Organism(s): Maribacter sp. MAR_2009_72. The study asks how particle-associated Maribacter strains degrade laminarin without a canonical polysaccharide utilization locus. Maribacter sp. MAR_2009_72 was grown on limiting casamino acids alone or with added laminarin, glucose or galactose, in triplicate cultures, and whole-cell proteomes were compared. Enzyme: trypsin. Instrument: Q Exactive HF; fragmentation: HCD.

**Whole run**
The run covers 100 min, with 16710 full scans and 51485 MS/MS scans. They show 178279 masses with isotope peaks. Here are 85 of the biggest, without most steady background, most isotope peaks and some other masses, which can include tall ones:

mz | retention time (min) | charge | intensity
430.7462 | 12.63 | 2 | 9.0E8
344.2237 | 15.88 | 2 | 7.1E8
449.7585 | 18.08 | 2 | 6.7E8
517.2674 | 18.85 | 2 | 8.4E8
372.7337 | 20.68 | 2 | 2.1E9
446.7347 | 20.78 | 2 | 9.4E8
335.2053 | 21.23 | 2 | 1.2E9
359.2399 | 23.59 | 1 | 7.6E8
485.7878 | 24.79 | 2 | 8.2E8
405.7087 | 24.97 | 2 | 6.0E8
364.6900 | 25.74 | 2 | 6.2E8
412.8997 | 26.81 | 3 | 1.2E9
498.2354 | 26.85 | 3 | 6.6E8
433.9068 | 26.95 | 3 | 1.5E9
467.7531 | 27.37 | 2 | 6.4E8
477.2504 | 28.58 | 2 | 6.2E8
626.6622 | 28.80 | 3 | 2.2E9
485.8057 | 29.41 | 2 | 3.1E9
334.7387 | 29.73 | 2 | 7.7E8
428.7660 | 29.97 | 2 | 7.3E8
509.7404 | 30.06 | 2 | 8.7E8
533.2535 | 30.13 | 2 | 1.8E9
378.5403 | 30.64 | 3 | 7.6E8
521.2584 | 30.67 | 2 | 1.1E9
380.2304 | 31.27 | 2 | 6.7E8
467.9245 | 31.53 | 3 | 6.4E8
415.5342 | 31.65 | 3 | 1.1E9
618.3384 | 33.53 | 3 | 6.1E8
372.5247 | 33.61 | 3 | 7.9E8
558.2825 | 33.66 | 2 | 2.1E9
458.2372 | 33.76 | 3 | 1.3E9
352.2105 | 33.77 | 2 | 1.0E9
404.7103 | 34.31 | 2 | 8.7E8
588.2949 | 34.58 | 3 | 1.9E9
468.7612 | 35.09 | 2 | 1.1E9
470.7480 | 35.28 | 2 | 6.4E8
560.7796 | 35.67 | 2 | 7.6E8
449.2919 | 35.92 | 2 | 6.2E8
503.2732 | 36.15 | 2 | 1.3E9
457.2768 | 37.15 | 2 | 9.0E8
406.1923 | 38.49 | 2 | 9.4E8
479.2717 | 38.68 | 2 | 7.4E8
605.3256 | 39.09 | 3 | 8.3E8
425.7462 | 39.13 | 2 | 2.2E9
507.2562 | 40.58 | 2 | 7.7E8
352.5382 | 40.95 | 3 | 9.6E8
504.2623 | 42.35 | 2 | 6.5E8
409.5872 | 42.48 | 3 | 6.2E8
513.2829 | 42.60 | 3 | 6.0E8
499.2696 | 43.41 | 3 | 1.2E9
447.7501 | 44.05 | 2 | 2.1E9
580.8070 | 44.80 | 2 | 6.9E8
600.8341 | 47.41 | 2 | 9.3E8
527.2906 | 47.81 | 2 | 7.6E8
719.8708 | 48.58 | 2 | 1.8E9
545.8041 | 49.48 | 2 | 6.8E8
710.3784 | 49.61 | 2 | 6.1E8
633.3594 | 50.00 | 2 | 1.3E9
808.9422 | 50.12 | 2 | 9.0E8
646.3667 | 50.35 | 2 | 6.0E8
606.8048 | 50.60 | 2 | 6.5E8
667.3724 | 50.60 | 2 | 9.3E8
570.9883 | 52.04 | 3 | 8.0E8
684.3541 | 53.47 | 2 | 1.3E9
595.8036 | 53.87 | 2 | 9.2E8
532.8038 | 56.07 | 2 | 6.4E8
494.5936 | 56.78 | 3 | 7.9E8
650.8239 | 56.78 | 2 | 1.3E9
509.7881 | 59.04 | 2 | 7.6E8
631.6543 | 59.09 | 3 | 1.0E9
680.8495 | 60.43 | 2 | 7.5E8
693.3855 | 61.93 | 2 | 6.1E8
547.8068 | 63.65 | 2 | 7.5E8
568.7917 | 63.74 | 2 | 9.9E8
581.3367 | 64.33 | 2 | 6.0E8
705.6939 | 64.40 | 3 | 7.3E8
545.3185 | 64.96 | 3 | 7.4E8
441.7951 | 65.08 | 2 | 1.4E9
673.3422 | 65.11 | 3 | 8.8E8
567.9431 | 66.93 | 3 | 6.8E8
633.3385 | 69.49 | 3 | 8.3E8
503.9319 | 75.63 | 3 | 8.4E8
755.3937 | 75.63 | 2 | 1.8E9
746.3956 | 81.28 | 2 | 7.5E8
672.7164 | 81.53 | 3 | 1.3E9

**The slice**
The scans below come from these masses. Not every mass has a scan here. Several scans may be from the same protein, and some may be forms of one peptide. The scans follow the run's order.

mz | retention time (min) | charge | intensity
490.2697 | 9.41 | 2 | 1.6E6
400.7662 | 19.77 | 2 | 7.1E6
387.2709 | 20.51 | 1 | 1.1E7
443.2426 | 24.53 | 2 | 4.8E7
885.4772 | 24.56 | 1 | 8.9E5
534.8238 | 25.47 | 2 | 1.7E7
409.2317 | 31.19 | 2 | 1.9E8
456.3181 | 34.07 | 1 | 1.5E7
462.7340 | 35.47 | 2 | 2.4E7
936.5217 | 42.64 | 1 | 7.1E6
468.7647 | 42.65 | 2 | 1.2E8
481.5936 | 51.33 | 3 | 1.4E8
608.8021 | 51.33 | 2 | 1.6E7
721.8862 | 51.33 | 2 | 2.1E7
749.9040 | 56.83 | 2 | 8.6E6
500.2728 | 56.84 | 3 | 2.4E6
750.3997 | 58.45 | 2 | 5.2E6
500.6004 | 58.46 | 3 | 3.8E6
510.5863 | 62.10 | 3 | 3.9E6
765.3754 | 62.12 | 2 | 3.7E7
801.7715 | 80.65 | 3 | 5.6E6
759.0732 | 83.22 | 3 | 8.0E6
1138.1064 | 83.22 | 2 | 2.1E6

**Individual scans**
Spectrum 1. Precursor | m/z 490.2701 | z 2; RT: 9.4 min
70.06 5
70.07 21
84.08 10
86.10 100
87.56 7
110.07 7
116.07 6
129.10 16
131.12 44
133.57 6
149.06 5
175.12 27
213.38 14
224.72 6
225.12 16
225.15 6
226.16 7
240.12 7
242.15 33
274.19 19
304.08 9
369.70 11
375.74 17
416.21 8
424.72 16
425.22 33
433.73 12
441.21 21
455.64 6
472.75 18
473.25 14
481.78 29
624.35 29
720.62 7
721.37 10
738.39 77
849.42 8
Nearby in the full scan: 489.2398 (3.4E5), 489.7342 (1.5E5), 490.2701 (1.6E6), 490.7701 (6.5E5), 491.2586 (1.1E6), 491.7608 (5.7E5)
Fragment matches:
* 86.10 = Imm-L/I
* 738.39 = y6+
* 425.22 = y7-NH3++
* 242.15 = b2+
* 624.35 = y5+
* 175.12 = y1+
* 225.12 = b2-NH3+
* 424.72 = y7-H2O++
* 433.73 = y7++
* 369.70 = y6++
* 84.08 = Imm-K-NH3
* 721.37 = y6-NH3+
* 849.42 = y7-NH3+
Candidates, best first:
1. LQNGTYKR, probability 0.80
2. none of these, probability 0.20
Source protein: a variant or close relative of 8-amino-7-oxononanoate synthase (CJ263_00220, A0A223V0S9, Maribacter cobaltidurans), if the peptide is right

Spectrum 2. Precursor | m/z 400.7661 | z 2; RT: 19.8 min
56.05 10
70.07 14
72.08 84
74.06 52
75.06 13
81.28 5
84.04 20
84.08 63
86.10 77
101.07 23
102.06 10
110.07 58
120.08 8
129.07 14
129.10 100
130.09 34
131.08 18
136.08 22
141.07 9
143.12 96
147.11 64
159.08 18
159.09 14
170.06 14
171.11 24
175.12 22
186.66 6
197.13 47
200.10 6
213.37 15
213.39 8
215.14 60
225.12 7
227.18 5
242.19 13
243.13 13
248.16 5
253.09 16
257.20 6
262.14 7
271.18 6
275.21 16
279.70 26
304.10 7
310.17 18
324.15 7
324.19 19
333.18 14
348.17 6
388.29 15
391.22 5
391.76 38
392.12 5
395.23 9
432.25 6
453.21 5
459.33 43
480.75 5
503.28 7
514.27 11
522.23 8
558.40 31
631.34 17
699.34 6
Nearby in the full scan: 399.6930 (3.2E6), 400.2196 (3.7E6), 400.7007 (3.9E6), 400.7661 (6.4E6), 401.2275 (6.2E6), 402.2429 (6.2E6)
Fragment matches:
* 129.10 = y1-H2O+
* 72.08 = Imm-V
* 86.10 = Imm-L/I
* 147.11 = y1+
* 84.08 = Imm-K-NH3
* 215.14 = a2+
* 459.33 = y4+
* 391.76 = parent-H2O++
* 130.09 = y1-NH3+
* 558.40 = y5+
* 279.70 = y5++
* 84.04 = Imm-E-H2O
* 324.19 = b3-H2O+
* 275.21 = y2+
* 388.29 = y3+
* 243.13 = b2+
* 102.06 = a1+
* 395.23 = b4-H2O+
* 225.12 = b2-H2O+
* 257.20 = y2-H2O+
Candidates, best first:
1. EIVALKK, probability 0.95
Source protein: 8-amino-7-oxononanoate synthase (CJ263_00220, A0A223V0S9, Maribacter cobaltidurans)

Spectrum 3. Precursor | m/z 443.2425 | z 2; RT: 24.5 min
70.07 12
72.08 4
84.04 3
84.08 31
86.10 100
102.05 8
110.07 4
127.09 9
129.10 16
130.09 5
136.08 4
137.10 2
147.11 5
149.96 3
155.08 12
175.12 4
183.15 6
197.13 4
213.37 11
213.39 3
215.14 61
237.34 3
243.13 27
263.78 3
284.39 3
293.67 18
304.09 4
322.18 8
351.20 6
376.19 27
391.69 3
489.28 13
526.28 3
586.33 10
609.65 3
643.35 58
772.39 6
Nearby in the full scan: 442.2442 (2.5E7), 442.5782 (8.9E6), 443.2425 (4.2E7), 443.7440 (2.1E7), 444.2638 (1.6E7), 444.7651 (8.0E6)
Fragment matches:
* 86.10 = Imm-L/I
* 215.14 = a2+
* 643.35 = y6+
* 243.13 = b2+
* 376.19 = y3+
* 293.67 = y5++
* 489.28 = y4+
* 70.07 = Imm-P
* 155.08 = internal GP
* 586.33 = y5+
* 127.09 = internal GP-CO
* 102.05 = Imm-E
* 322.18 = y6++
* 772.39 = y7+
* 175.12 = y1+
* 84.04 = Imm-E-H2O
Candidates, best first:
1. LEGPISNR, probability 0.95
Source protein: 8-amino-7-oxononanoate synthase (CJ263_00220, A0A223V0S9, Maribacter cobaltidurans)

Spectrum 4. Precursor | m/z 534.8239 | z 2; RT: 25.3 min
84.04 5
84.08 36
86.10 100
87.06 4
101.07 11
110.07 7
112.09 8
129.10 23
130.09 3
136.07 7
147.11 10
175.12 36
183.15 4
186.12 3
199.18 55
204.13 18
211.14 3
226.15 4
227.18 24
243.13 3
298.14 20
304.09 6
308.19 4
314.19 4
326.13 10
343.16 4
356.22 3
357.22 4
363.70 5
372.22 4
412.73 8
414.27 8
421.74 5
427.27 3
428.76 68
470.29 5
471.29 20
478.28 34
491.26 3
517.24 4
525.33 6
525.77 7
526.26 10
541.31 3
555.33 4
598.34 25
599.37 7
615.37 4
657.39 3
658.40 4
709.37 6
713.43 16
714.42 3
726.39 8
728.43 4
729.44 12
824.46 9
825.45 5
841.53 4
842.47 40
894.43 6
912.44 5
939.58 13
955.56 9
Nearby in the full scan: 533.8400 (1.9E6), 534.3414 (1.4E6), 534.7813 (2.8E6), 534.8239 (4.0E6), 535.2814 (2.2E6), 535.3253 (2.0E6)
Fragment matches:
* 86.10 = Imm-L/I
* 199.18 = a2+
* 842.47 = y8+
* 84.08 = Imm-K-NH3
* 478.28 = y9++
* 227.18 = b2+
* 129.10 = y1-H2O+
* 471.29 = y5+
* 204.13 = y2+
* 713.43 = y7+
* 147.11 = y1+
* 824.46 = y8-H2O+
* 955.56 = y9+
* 412.73 = y8-H2O++
* 414.27 = y4+
* 825.45 = y8-NH3+
* 421.74 = y8++
* 84.04 = Imm-E-H2O
* 357.22 = y7++
* 183.15 = internal PL-CO
* 87.06 = Imm-N
* 130.09 = y1-NH3+
* 211.14 = internal PL
* 243.13 = internal LE
* 356.22 = b3+
* 186.12 = y2-H2O+
Candidates, best first:
1. ILENKGPLGK, probability 0.70
2. IIENKGPLGK, probability 0.25
Leucine and isoleucine cannot be told apart here.
Source protein: 8-amino-7-oxononanoate synthase (CJ263_00220, A0A223V0S9, Maribacter cobaltidurans)

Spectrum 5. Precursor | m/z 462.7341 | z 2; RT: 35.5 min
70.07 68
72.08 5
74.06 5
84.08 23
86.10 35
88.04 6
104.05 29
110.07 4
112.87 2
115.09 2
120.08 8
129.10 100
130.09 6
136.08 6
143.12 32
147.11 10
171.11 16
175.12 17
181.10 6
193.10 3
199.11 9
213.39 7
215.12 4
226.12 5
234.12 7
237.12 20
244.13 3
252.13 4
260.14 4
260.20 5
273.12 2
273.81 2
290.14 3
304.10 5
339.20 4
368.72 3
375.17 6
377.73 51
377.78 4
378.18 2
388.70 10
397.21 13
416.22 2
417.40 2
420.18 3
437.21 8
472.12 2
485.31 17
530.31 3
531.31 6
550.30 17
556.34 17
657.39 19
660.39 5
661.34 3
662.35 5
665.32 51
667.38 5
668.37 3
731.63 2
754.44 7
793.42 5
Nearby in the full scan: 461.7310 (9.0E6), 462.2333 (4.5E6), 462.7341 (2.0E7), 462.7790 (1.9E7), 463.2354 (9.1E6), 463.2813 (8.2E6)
Fragment matches:
* 665.32 = y5+
* 86.10 = Imm-L/I
* 104.05 = Imm-M
* 84.08 = Imm-K-NH3
* 175.12 = y1+
* 550.30 = y4+
* 397.21 = y6++
* 388.70 = y6-NH3++
* 437.21 = y3+
* 120.08 = Imm-F
* 375.17 = b3+
* 88.04 = Imm-D
* 793.42 = y6+
* 260.14 = b2+
* 290.14 = y2+
* 420.18 = y3-NH3+
* 273.12 = y2-NH3+
Candidates, best first:
1. MKDLFDR, probability 0.99
Source protein: a variant or close relative of 8-amino-7-oxononanoate synthase (CJ263_00220, A0A223V0S9, Maribacter cobaltidurans)
Likely also present: GLPTAPQLK, charge 2, m/z 462.78; its peaks: y1+ 147.11, b2+ 171.11, y2+ 260.20, y4+ 485.31, y5+ 556.34, y6+ 657.39, y7+ 754.44

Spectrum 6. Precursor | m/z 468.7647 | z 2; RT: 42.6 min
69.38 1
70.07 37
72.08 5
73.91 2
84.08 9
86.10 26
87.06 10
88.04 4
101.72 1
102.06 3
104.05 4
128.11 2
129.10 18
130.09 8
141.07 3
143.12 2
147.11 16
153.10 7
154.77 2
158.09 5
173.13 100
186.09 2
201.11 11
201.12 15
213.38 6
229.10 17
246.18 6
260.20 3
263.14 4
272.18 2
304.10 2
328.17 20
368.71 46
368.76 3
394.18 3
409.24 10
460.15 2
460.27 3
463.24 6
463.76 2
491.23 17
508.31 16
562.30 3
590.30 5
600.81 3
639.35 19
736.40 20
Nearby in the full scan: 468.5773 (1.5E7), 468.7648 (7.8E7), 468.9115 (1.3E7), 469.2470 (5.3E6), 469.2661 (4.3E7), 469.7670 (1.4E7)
Fragment matches:
* 173.13 = a2+
* 368.71 = y6++
* 70.07 = Imm-P
* 86.10 = Imm-L/I
* 328.17 = internal PMV
* 736.40 = y6+
* 639.35 = y5+
* 129.10 = y1-H2O+
* 491.23 = internal PMVY
* 229.10 = internal PM
* 508.31 = y4+
* 147.11 = y1+
* 201.12 = b2+
* 409.24 = y3+
* 84.08 = Imm-K-NH3
* 130.09 = y1-NH3+
* 246.18 = y2+
* 72.08 = Imm-V
* 590.30 = internal PMVYV
* 263.14 = internal VY
* 104.05 = Imm-M
* 394.18 = internal MVY
Candidates, best first:
1. SLPMVYVK, probability 0.99
Source protein: 8-amino-7-oxononanoate synthase (CJ263_00220, A0A223V0S9, Maribacter cobaltidurans)

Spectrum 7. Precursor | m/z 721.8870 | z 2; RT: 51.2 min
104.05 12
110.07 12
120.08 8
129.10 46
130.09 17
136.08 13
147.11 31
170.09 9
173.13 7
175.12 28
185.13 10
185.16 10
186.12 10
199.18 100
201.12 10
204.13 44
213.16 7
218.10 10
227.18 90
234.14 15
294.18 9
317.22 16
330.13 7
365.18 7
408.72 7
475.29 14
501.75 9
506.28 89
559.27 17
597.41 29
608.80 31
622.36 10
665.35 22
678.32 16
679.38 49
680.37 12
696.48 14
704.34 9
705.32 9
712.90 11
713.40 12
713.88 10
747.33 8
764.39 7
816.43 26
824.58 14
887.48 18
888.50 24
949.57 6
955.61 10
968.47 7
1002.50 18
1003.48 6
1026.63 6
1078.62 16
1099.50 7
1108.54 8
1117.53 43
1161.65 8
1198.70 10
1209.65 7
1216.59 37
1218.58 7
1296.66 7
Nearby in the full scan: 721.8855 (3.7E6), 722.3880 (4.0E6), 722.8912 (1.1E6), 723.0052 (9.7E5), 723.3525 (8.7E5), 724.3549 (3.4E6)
Fragment matches:
* 199.18 = a2+
* 227.18 = b2+
* 679.38 = y7+
* 129.10 = y1-H2O+
* 204.13 = y2+
* 1117.53 = y11+
* 1216.59 = y12+
* 147.11 = y1+
* 608.80 = y12++
* 816.43 = y8+
* 665.35 = y13++
* 1002.50 = y10+
* 887.48 = y9+
* 559.27 = y11++
* 130.09 = y1-NH3+
* 317.22 = y3+
* 475.29 = y5+
* 110.07 = Imm-H
* 186.12 = y2-H2O+
* 622.36 = y6+
* 185.16 = internal LV-CO
* 501.75 = y10++
* 1108.54 = b11-H2O+
* 120.08 = Imm-F
* 213.16 = internal LV
* 408.72 = y8++
* 968.47 = b9+
* 764.39 = b7+
* 1099.50 = y11-H2O+
* 1296.66 = b13+
Candidates, best first:
1. LLVDDAHGFGTLGK, probability 0.99
Source protein: 8-amino-7-oxononanoate synthase (CJ263_00220, A0A223V0S9, Maribacter cobaltidurans)

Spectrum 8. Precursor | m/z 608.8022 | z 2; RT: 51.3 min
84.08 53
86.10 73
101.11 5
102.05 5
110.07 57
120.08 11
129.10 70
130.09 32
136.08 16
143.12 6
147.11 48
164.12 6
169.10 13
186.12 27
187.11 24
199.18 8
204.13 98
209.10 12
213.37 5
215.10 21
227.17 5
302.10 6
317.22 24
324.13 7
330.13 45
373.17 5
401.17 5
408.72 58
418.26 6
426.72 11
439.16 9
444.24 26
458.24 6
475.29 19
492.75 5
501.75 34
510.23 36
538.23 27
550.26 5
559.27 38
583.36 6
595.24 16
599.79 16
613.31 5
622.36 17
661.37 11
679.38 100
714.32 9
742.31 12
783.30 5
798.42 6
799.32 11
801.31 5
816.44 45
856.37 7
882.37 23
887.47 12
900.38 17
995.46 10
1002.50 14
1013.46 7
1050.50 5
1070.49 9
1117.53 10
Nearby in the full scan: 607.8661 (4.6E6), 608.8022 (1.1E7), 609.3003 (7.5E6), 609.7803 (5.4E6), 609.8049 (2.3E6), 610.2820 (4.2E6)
Relative to scan 7, this peptide measures about 226.17 Da lighter. The two peak together, so the shorter may have broken off the longer in the ion source. Recurring here: scan 7's y7+, y8+, y8++, y9+, y10+, y10++, y11+ and y11++. Moved by the same mass: that scan's b7+ to 538.23 (b5+ here), b9+ to 742.31 (b7+ here), b13+ to 1070.49 (b11+ here).
Fragment matches:
* 679.38 = y7+
* 204.13 = y2+
* 86.10 = Imm-L/I
* 129.10 = y1-H2O+
* 408.72 = y8++
* 110.07 = Imm-H
* 84.08 = Imm-K-NH3
* 147.11 = y1+
* 816.44 = y8+
* 330.13 = b3+
* 559.27 = y11++
* 510.23 = a5+
* 501.75 = y10++
* 130.09 = y1-NH3+
* 538.23 = b5+
* 186.12 = y2-H2O+
* 444.24 = y9++
* 317.22 = y3+
* 187.11 = a2+
* 882.37 = b9-H2O+
* 215.10 = b2+
* 475.29 = y5+
* 622.36 = y6+
* 900.38 = b9+
* 599.79 = parent-H2O++
* 1002.50 = y10+
* 742.31 = b7+
* 887.47 = y9+
* 209.10 = internal AH
* 120.08 = Imm-F
* 661.37 = y7-H2O+
* 995.46 = b10-H2O+
* 1117.53 = y11+
* 439.16 = internal DDAH
* 1070.49 = b11+
* 714.32 = a7+
* 1013.46 = b10+
* 324.13 = internal DAH
* 798.42 = y8-H2O+
* 418.26 = y4+
* 302.10 = internal DDA
* 401.17 = b4+
* 373.17 = a4+
* 550.26 = y11-H2O++
* 492.75 = y10-H2O++
* 101.11 = Imm-K
Candidates, best first:
1. VDDAHGFGTLGK, probability 0.99
Source protein: 8-amino-7-oxononanoate synthase (CJ263_00220, A0A223V0S9, Maribacter cobaltidurans)

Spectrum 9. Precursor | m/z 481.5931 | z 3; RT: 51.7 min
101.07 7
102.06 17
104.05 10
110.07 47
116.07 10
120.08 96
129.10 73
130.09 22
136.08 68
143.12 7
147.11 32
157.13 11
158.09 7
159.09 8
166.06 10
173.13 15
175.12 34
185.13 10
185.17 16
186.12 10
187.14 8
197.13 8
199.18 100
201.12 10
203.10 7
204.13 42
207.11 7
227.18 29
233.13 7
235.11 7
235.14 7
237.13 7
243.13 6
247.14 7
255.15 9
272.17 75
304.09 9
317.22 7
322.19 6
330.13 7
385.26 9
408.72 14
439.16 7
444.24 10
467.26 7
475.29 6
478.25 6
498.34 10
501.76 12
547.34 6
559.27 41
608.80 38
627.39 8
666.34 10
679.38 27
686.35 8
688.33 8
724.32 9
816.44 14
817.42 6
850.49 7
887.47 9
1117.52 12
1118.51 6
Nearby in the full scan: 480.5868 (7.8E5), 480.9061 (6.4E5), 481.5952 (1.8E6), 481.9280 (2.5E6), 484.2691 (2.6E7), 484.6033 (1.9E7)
The same neutral mass as scan 7, at another charge and at about the same time. The peaks in common include scan 7's y7+, y8+, y8++, y9+, y10++, y11+, y11++ and y12++.
Fragment matches:
* 199.18 = a2+
* 120.08 = Imm-F
* 129.10 = y1-H2O+
* 110.07 = Imm-H
* 204.13 = y2+
* 559.27 = y11++
* 608.80 = y12++
* 147.11 = y1+
* 227.18 = b2+
* 679.38 = y7+
* 130.09 = y1-NH3+
* 408.72 = y8++
* 816.44 = y8+
* 1117.52 = y11+
* 501.76 = y10++
* 186.12 = y2-H2O+
* 201.12 = y4-NH3++
* 444.24 = y9++
* 887.47 = y9+
* 317.22 = y3+
* 439.16 = internal DDAH
* 330.13 = internal VDD
* 475.29 = y5+
Candidates, best first:
1. LLVDDAHGFGTLGK, probability 0.99
Source protein: 8-amino-7-oxononanoate synthase (CJ263_00220, A0A223V0S9, Maribacter cobaltidurans)

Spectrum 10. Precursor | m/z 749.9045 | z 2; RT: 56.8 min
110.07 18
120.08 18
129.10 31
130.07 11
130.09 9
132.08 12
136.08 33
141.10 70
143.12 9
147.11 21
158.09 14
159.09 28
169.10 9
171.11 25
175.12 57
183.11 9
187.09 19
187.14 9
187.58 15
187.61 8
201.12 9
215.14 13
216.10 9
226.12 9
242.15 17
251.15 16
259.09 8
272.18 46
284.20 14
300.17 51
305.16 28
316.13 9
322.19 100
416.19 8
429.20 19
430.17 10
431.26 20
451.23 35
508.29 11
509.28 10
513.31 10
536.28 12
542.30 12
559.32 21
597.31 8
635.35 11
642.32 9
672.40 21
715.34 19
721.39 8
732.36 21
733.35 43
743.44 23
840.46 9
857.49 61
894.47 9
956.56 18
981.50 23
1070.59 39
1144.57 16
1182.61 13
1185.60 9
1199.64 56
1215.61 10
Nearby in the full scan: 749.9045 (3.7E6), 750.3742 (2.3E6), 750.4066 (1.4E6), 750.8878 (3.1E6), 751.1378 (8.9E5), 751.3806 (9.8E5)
Fragment matches:
* 857.49 = y8+
* 1199.64 = y11+
* 300.17 = b2+
* 272.18 = a2+
* 1070.59 = y10+
* 129.10 = y1-H2O+
* 159.09 = Imm-W
* 743.44 = y7+
* 559.32 = y5+
* 147.11 = y1+
* 672.40 = y6+
* 431.26 = y4+
* 956.56 = y9+
* 542.30 = y5-NH3+
* 430.17 = internal WEN
* 840.46 = y8-NH3+
* 130.09 = y1-NH3+
* 642.32 = b5+
Candidates, best first:
1. LWENVNALQNGLK, probability 0.99
Source protein: 8-amino-7-oxononanoate synthase (CJ263_00220, A0A223V0S9, Maribacter cobaltidurans)

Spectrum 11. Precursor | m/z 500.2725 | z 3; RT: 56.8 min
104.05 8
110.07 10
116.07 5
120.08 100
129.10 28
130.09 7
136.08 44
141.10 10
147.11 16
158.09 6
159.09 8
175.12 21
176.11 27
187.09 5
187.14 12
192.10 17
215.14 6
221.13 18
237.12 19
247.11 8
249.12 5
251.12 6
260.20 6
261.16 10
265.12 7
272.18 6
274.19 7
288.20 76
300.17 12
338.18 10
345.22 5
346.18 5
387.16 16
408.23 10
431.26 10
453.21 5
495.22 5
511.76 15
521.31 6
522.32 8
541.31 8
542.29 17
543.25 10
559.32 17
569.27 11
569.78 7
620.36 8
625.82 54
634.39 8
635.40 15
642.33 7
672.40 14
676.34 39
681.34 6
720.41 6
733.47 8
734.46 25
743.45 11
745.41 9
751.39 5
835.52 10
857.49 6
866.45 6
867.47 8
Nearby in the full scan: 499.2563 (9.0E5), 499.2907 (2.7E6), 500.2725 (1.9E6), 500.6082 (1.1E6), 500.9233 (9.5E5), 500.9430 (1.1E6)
The same neutral mass as scan 10, at another charge and at about the same time. The peaks in common include that scan's b2+, b5+, y1+, y4+, y5+, y6+, y7+ and y8+.
Fragment matches:
* 129.10 = y1-H2O+
* 542.29 = y5-NH3+
* 559.32 = y5+
* 147.11 = y1+
* 672.40 = y6+
* 300.17 = b2+
* 743.45 = y7+
* 431.26 = y4+
* 543.25 = b4+
* 159.09 = Imm-W
* 130.09 = y1-NH3+
* 642.33 = b5+
* 260.20 = y2+
* 272.18 = a2+
* 857.49 = y8+
Candidates, best first:
1. LWENVNALQNGLK, probability 0.99
Source protein: 8-amino-7-oxononanoate synthase (CJ263_00220, A0A223V0S9, Maribacter cobaltidurans)
Likely also present: YTVLLFGGK, charge 2, m/z 499.29; its peaks: y3+ 261.16, b2+ 265.12, y4+ 408.23, y5+ 521.31, y6+ 634.39, y7+ 733.47

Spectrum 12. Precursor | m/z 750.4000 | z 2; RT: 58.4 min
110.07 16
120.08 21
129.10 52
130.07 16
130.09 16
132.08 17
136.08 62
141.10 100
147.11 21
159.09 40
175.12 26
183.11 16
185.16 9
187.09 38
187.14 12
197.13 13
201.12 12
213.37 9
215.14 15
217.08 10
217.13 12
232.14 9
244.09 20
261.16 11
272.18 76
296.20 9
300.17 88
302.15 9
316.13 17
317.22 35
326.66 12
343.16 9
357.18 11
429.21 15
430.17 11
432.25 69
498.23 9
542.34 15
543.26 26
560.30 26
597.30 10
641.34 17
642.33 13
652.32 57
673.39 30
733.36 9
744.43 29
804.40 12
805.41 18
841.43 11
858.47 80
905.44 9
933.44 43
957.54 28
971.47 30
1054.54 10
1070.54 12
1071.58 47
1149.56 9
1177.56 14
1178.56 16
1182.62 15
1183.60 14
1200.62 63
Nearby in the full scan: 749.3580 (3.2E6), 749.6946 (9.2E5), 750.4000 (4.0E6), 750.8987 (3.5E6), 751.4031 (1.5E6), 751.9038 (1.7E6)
Relative to scan 11, this peptide measures about 0.99 Da heavier. The peaks in common include that scan's b2+, b4+, b5+ and y1+. Shifted by that mass: that scan's y4+ to 432.25, y5+ to 560.30, y6+ to 673.39, y7+ to 744.43, y8+ to 858.47.
Fragment matches:
* 300.17 = b2+
* 858.47 = y8+
* 272.18 = a2+
* 432.25 = y4+
* 1200.62 = y11+
* 129.10 = y1-H2O+
* 1071.58 = y10+
* 159.09 = Imm-W
* 317.22 = y3+
* 673.39 = y6+
* 744.43 = y7+
* 957.54 = y9+
* 543.26 = b4+
* 560.30 = y5+
* 147.11 = y1+
* 244.09 = internal EN
* 316.13 = internal WE
* 130.09 = y1-NH3+
* 1182.62 = y11-H2O+
* 429.21 = b3+
* 1183.60 = y11-NH3+
* 642.33 = b5+
* 357.18 = internal LQN[Deamidated]
* 841.43 = y8-NH3+
* 343.16 = internal ENV
Candidates, best first:
1. LWENVNALQN[Deamidated]GLK, probability 0.99
Source protein: 8-amino-7-oxononanoate synthase (CJ263_00220, A0A223V0S9, Maribacter cobaltidurans)

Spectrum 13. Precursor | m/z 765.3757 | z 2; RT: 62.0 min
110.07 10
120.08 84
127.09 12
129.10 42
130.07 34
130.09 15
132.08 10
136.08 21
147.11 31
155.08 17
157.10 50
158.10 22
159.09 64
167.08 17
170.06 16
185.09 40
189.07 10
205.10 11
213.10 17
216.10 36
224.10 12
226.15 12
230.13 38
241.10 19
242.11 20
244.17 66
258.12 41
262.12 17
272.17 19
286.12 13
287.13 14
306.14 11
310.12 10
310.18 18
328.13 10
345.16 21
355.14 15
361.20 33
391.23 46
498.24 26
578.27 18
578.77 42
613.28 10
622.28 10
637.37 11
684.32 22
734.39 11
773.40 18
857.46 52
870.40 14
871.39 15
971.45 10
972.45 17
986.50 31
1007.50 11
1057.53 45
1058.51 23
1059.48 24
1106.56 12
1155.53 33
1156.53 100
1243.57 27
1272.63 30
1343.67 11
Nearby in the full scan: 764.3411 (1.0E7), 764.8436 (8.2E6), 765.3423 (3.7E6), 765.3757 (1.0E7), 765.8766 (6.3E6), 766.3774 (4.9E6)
Fragment matches:
* 120.08 = Imm-F
* 244.17 = y2+
* 159.09 = Imm-W
* 857.46 = y7+
* 391.23 = y3+
* 1057.53 = y9+
* 129.10 = y1-H2O+
* 258.12 = b2+
* 230.13 = a2+
* 147.11 = y1+
* 986.50 = y8+
* 1272.63 = y11+
* 345.16 = b3+
* 136.08 = Imm-Y
* 130.09 = y1-NH3+
* 287.13 = internal ASQ
* 226.15 = y2-H2O+
* 1343.67 = y12+
* 637.37 = y5+
Candidates, best first:
1. WASQAEGYFVFPK, probability 0.99
Source protein: 8-amino-7-oxononanoate synthase (CJ263_00220, A0A223V0S9, Maribacter cobaltidurans)
Likely also present: MGPSPSTWWGMYK, charge 2, m/z 764.34; its peaks: b2+ 189.07, y2+ 310.18, y4+ 498.24, y5+ 684.32, y6+ 870.40, y7+ 971.45, y9+ 1155.53

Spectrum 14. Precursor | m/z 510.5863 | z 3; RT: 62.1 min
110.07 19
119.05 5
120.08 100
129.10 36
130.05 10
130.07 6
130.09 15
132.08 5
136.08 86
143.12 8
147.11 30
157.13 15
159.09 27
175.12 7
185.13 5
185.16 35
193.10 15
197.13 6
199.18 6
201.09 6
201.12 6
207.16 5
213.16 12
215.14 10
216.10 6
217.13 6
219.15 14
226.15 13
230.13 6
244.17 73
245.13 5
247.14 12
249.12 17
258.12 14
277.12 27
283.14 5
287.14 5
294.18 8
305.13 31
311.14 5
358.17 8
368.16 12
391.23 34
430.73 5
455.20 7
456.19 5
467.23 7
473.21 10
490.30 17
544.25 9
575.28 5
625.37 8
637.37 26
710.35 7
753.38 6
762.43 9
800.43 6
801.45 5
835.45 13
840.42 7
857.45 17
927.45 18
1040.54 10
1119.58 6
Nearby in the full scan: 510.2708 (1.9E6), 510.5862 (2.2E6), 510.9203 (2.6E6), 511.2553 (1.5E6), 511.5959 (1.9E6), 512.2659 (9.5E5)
The same neutral mass as scan 13, at another charge and at about the same time. The peaks in common include scan 13's b2+, y1+, y2+, y3+, y5+ and y7+.
Fragment matches:
* 120.08 = Imm-F
* 136.08 = Imm-Y
* 244.17 = y2+
* 129.10 = y1-H2O+
* 391.23 = y3+
* 147.11 = y1+
* 159.09 = Imm-W
* 637.37 = y5+
* 857.45 = y7+
* 490.30 = y4+
* 130.09 = y1-NH3+
* 258.12 = b2+
* 219.15 = internal FV-CO
* 226.15 = y2-H2O+
* 247.14 = internal FV
* 473.21 = b4+
* 544.25 = b5+
* 358.17 = internal ASQA
* 467.23 = internal GYFV
* 455.20 = b4-H2O+
* 217.13 = internal FP-CO
* 216.10 = internal SQ
* 800.43 = y6+
* 201.09 = internal AE
* 230.13 = a2+
* 245.13 = internal FP
* 311.14 = internal YF
* 287.14 = internal ASQ
* 283.14 = internal YF-CO
* 456.19 = b4-NH3+
Candidates, best first:
1. WASQAEGYFVFPK, probability 0.99
Source protein: 8-amino-7-oxononanoate synthase (CJ263_00220, A0A223V0S9, Maribacter cobaltidurans)

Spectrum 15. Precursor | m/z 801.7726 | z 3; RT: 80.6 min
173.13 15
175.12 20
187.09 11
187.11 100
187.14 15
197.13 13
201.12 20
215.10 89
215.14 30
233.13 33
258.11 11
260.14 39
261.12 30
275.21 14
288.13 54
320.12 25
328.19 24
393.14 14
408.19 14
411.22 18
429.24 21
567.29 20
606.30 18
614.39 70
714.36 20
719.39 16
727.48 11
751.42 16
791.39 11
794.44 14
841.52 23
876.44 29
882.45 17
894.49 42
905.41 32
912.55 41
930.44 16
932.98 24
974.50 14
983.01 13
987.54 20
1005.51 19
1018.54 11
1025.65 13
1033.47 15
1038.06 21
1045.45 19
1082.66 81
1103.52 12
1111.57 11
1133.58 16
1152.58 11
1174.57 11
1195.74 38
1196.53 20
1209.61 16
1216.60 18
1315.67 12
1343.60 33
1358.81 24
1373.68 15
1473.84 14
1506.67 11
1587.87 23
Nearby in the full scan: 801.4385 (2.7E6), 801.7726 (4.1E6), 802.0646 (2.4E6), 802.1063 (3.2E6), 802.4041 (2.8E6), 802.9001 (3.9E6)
Fragment matches:
* 187.11 = a2+
* 215.10 = b2+
* 1082.66 = y10+
* 614.39 = y5+
* 288.13 = internal TW
* 894.49 = y16++
* 912.55 = y8+
* 260.14 = internal TW-CO
* 1195.74 = y11+
* 215.14 = internal IT
* 1358.81 = y12+
* 328.19 = b3+
* 1587.87 = y14+
* 841.52 = y7+
* 429.24 = b4+
* 1038.06 = y18++
* 987.54 = y17++
* 201.12 = internal SI
* 411.22 = b4-H2O+
* 173.13 = internal SI-CO
* 187.14 = internal IT-CO
* 1473.84 = y13+
* 275.21 = y2+
* 393.14 = internal NDY
* 794.44 = y14++
* 1025.65 = y9+
* 197.13 = internal IT-H2O
* 727.48 = y6+
Candidates, best first:
1. DVITWSINDYLGLANLPEIKK picked at isotope +1, probability 0.99
Source protein: 8-amino-7-oxononanoate synthase (CJ263_00220, A0A223V0S9, Maribacter cobaltidurans)

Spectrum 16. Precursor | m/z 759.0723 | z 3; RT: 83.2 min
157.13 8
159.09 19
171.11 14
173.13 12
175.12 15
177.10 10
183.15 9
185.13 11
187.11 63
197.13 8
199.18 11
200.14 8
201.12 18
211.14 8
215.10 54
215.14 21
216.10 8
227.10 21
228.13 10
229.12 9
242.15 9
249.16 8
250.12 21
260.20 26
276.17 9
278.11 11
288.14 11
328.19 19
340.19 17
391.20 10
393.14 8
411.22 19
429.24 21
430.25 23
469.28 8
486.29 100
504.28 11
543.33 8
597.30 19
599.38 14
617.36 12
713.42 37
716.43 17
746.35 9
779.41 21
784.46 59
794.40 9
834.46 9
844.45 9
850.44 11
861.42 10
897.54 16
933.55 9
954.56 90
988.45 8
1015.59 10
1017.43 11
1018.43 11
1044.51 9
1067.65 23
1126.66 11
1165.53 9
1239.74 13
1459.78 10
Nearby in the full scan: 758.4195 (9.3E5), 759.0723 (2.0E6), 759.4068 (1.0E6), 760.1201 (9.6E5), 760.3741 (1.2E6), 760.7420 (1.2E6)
Fragment matches:
* 486.29 = y4+
* 954.56 = y9+
* 187.11 = a2+
* 784.46 = y7+
* 215.10 = b2+
* 713.42 = y6+
* 260.20 = y2+
* 1067.65 = y10+
* 429.24 = b4+
* 215.14 = internal IT
* 227.10 = internal PE
* 597.30 = b5-H2O+
* 328.19 = b3+
* 159.09 = Imm-W
* 411.22 = b4-H2O+
* 201.12 = internal SI
* 340.19 = internal LPE
* 897.54 = y8+
* 599.38 = y5+
* 171.11 = internal LG
* 173.13 = internal SI-CO
* 185.13 = internal LA
* 288.14 = internal TW
* 228.13 = internal IN
* 1459.78 = y13+
* 183.15 = internal LP-CO
* 242.15 = internal GLA
* 1044.51 = b9+
* 197.13 = internal IT-H2O
* 211.14 = internal LP
* 200.14 = internal IN-CO
* 157.13 = internal LA-CO
* 393.14 = internal NDY
* 469.28 = y9-NH3++
Candidates, best first:
1. DVITWSINDYLGLANLPEIK picked at isotope +1, probability 0.99
Source protein: 8-amino-7-oxononanoate synthase (CJ263_00220, A0A223V0S9, Maribacter cobaltidurans)

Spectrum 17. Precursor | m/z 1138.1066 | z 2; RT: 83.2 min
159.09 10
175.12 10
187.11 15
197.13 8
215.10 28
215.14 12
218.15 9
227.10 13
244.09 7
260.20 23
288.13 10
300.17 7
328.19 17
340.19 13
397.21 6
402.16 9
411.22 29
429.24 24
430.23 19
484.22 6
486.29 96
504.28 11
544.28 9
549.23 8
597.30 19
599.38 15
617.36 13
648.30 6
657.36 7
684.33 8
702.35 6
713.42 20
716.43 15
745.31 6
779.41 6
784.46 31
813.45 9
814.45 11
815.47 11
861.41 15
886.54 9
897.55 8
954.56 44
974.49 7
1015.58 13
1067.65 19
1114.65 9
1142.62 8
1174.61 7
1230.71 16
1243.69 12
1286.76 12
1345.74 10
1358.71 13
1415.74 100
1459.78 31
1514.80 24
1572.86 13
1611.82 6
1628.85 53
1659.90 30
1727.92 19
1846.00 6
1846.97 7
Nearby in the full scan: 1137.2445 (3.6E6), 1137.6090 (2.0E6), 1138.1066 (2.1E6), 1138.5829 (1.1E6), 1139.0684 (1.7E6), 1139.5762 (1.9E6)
Fragment matches:
* 486.29 = y4+
* 954.56 = y9+
* 1459.78 = y13+
* 784.46 = y7+
* 1659.90 = y15+
* 411.22 = b4-H2O+
* 215.10 = b2+
* 429.24 = b4+
* 260.20 = y2+
* 713.42 = y6+
* 1067.65 = y10+
* 597.30 = b5-H2O+
* 328.19 = b3+
* 1230.71 = y11+
* 599.38 = y5+
* 187.11 = a2+
* 227.10 = internal PE
* 1572.86 = y14+
* 340.19 = internal LPE
* 215.14 = internal IT
* 288.13 = internal TW
* 159.09 = Imm-W
* 1345.74 = y12+
* 897.55 = y8+
* 684.33 = b6-H2O+
* 197.13 = internal IT-H2O
* 702.35 = b6+
Candidates, best first:
1. DVITWSINDYLGLANLPEIK picked at isotope +1, probability 0.99
Source protein: 8-amino-7-oxononanoate synthase (CJ263_00220, A0A223V0S9, Maribacter cobaltidurans)

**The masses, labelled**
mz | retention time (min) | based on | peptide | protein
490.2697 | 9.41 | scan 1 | LQNGTYKR (uncertain) | a variant or close relative of 8-amino-7-oxononanoate synthase (A0A223V0S9), if the peptide is right
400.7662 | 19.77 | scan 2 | EIVALKK | 8-amino-7-oxononanoate synthase (A0A223V0S9)
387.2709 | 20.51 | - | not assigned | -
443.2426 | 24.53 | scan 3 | LEGPISNR | 8-amino-7-oxononanoate synthase (A0A223V0S9)
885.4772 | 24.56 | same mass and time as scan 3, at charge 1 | LEGPISNR | 8-amino-7-oxononanoate synthase (A0A223V0S9)
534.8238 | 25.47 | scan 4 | ILENKGPLGK (I or L uncertain) | 8-amino-7-oxononanoate synthase (A0A223V0S9)
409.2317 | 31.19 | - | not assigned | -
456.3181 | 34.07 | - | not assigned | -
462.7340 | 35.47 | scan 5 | MKDLFDR | a variant or close relative of 8-amino-7-oxononanoate synthase (A0A223V0S9)
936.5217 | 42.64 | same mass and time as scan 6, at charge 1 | SLPMVYVK | 8-amino-7-oxononanoate synthase (A0A223V0S9)
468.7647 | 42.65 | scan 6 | SLPMVYVK | 8-amino-7-oxononanoate synthase (A0A223V0S9)
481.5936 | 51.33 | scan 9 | LLVDDAHGFGTLGK | 8-amino-7-oxononanoate synthase (A0A223V0S9)
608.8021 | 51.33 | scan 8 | VDDAHGFGTLGK | 8-amino-7-oxononanoate synthase (A0A223V0S9)
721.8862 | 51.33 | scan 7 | LLVDDAHGFGTLGK | 8-amino-7-oxononanoate synthase (A0A223V0S9)
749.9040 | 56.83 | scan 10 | LWENVNALQNGLK | 8-amino-7-oxononanoate synthase (A0A223V0S9)
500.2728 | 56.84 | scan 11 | LWENVNALQNGLK | 8-amino-7-oxononanoate synthase (A0A223V0S9)
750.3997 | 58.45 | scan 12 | LWENVNALQN[Deamidated]GLK | 8-amino-7-oxononanoate synthase (A0A223V0S9)
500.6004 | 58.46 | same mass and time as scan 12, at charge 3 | LWENVNALQN[Deamidated]GLK | 8-amino-7-oxononanoate synthase (A0A223V0S9)
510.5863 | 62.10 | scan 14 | WASQAEGYFVFPK | 8-amino-7-oxononanoate synthase (A0A223V0S9)
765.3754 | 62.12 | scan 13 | WASQAEGYFVFPK | 8-amino-7-oxononanoate synthase (A0A223V0S9)
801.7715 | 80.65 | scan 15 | DVITWSINDYLGLANLPEIKK picked at isotope +1 | 8-amino-7-oxononanoate synthase (A0A223V0S9)
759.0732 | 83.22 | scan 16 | DVITWSINDYLGLANLPEIK picked at isotope +1 | 8-amino-7-oxononanoate synthase (A0A223V0S9)
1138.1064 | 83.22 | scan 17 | DVITWSINDYLGLANLPEIK picked at isotope +1 | 8-amino-7-oxononanoate synthase (A0A223V0S9)

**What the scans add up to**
- Scans 2, 3, 4, 5, 6, 7, 8, 9, 10, 11, 12, 13, 14, 15, 16 and 17: 11 peptides of 8-amino-7-oxononanoate synthase (CJ263_00220, A0A223V0S9, Maribacter cobaltidurans) or of its close relatives. Scan 1 may belong here too.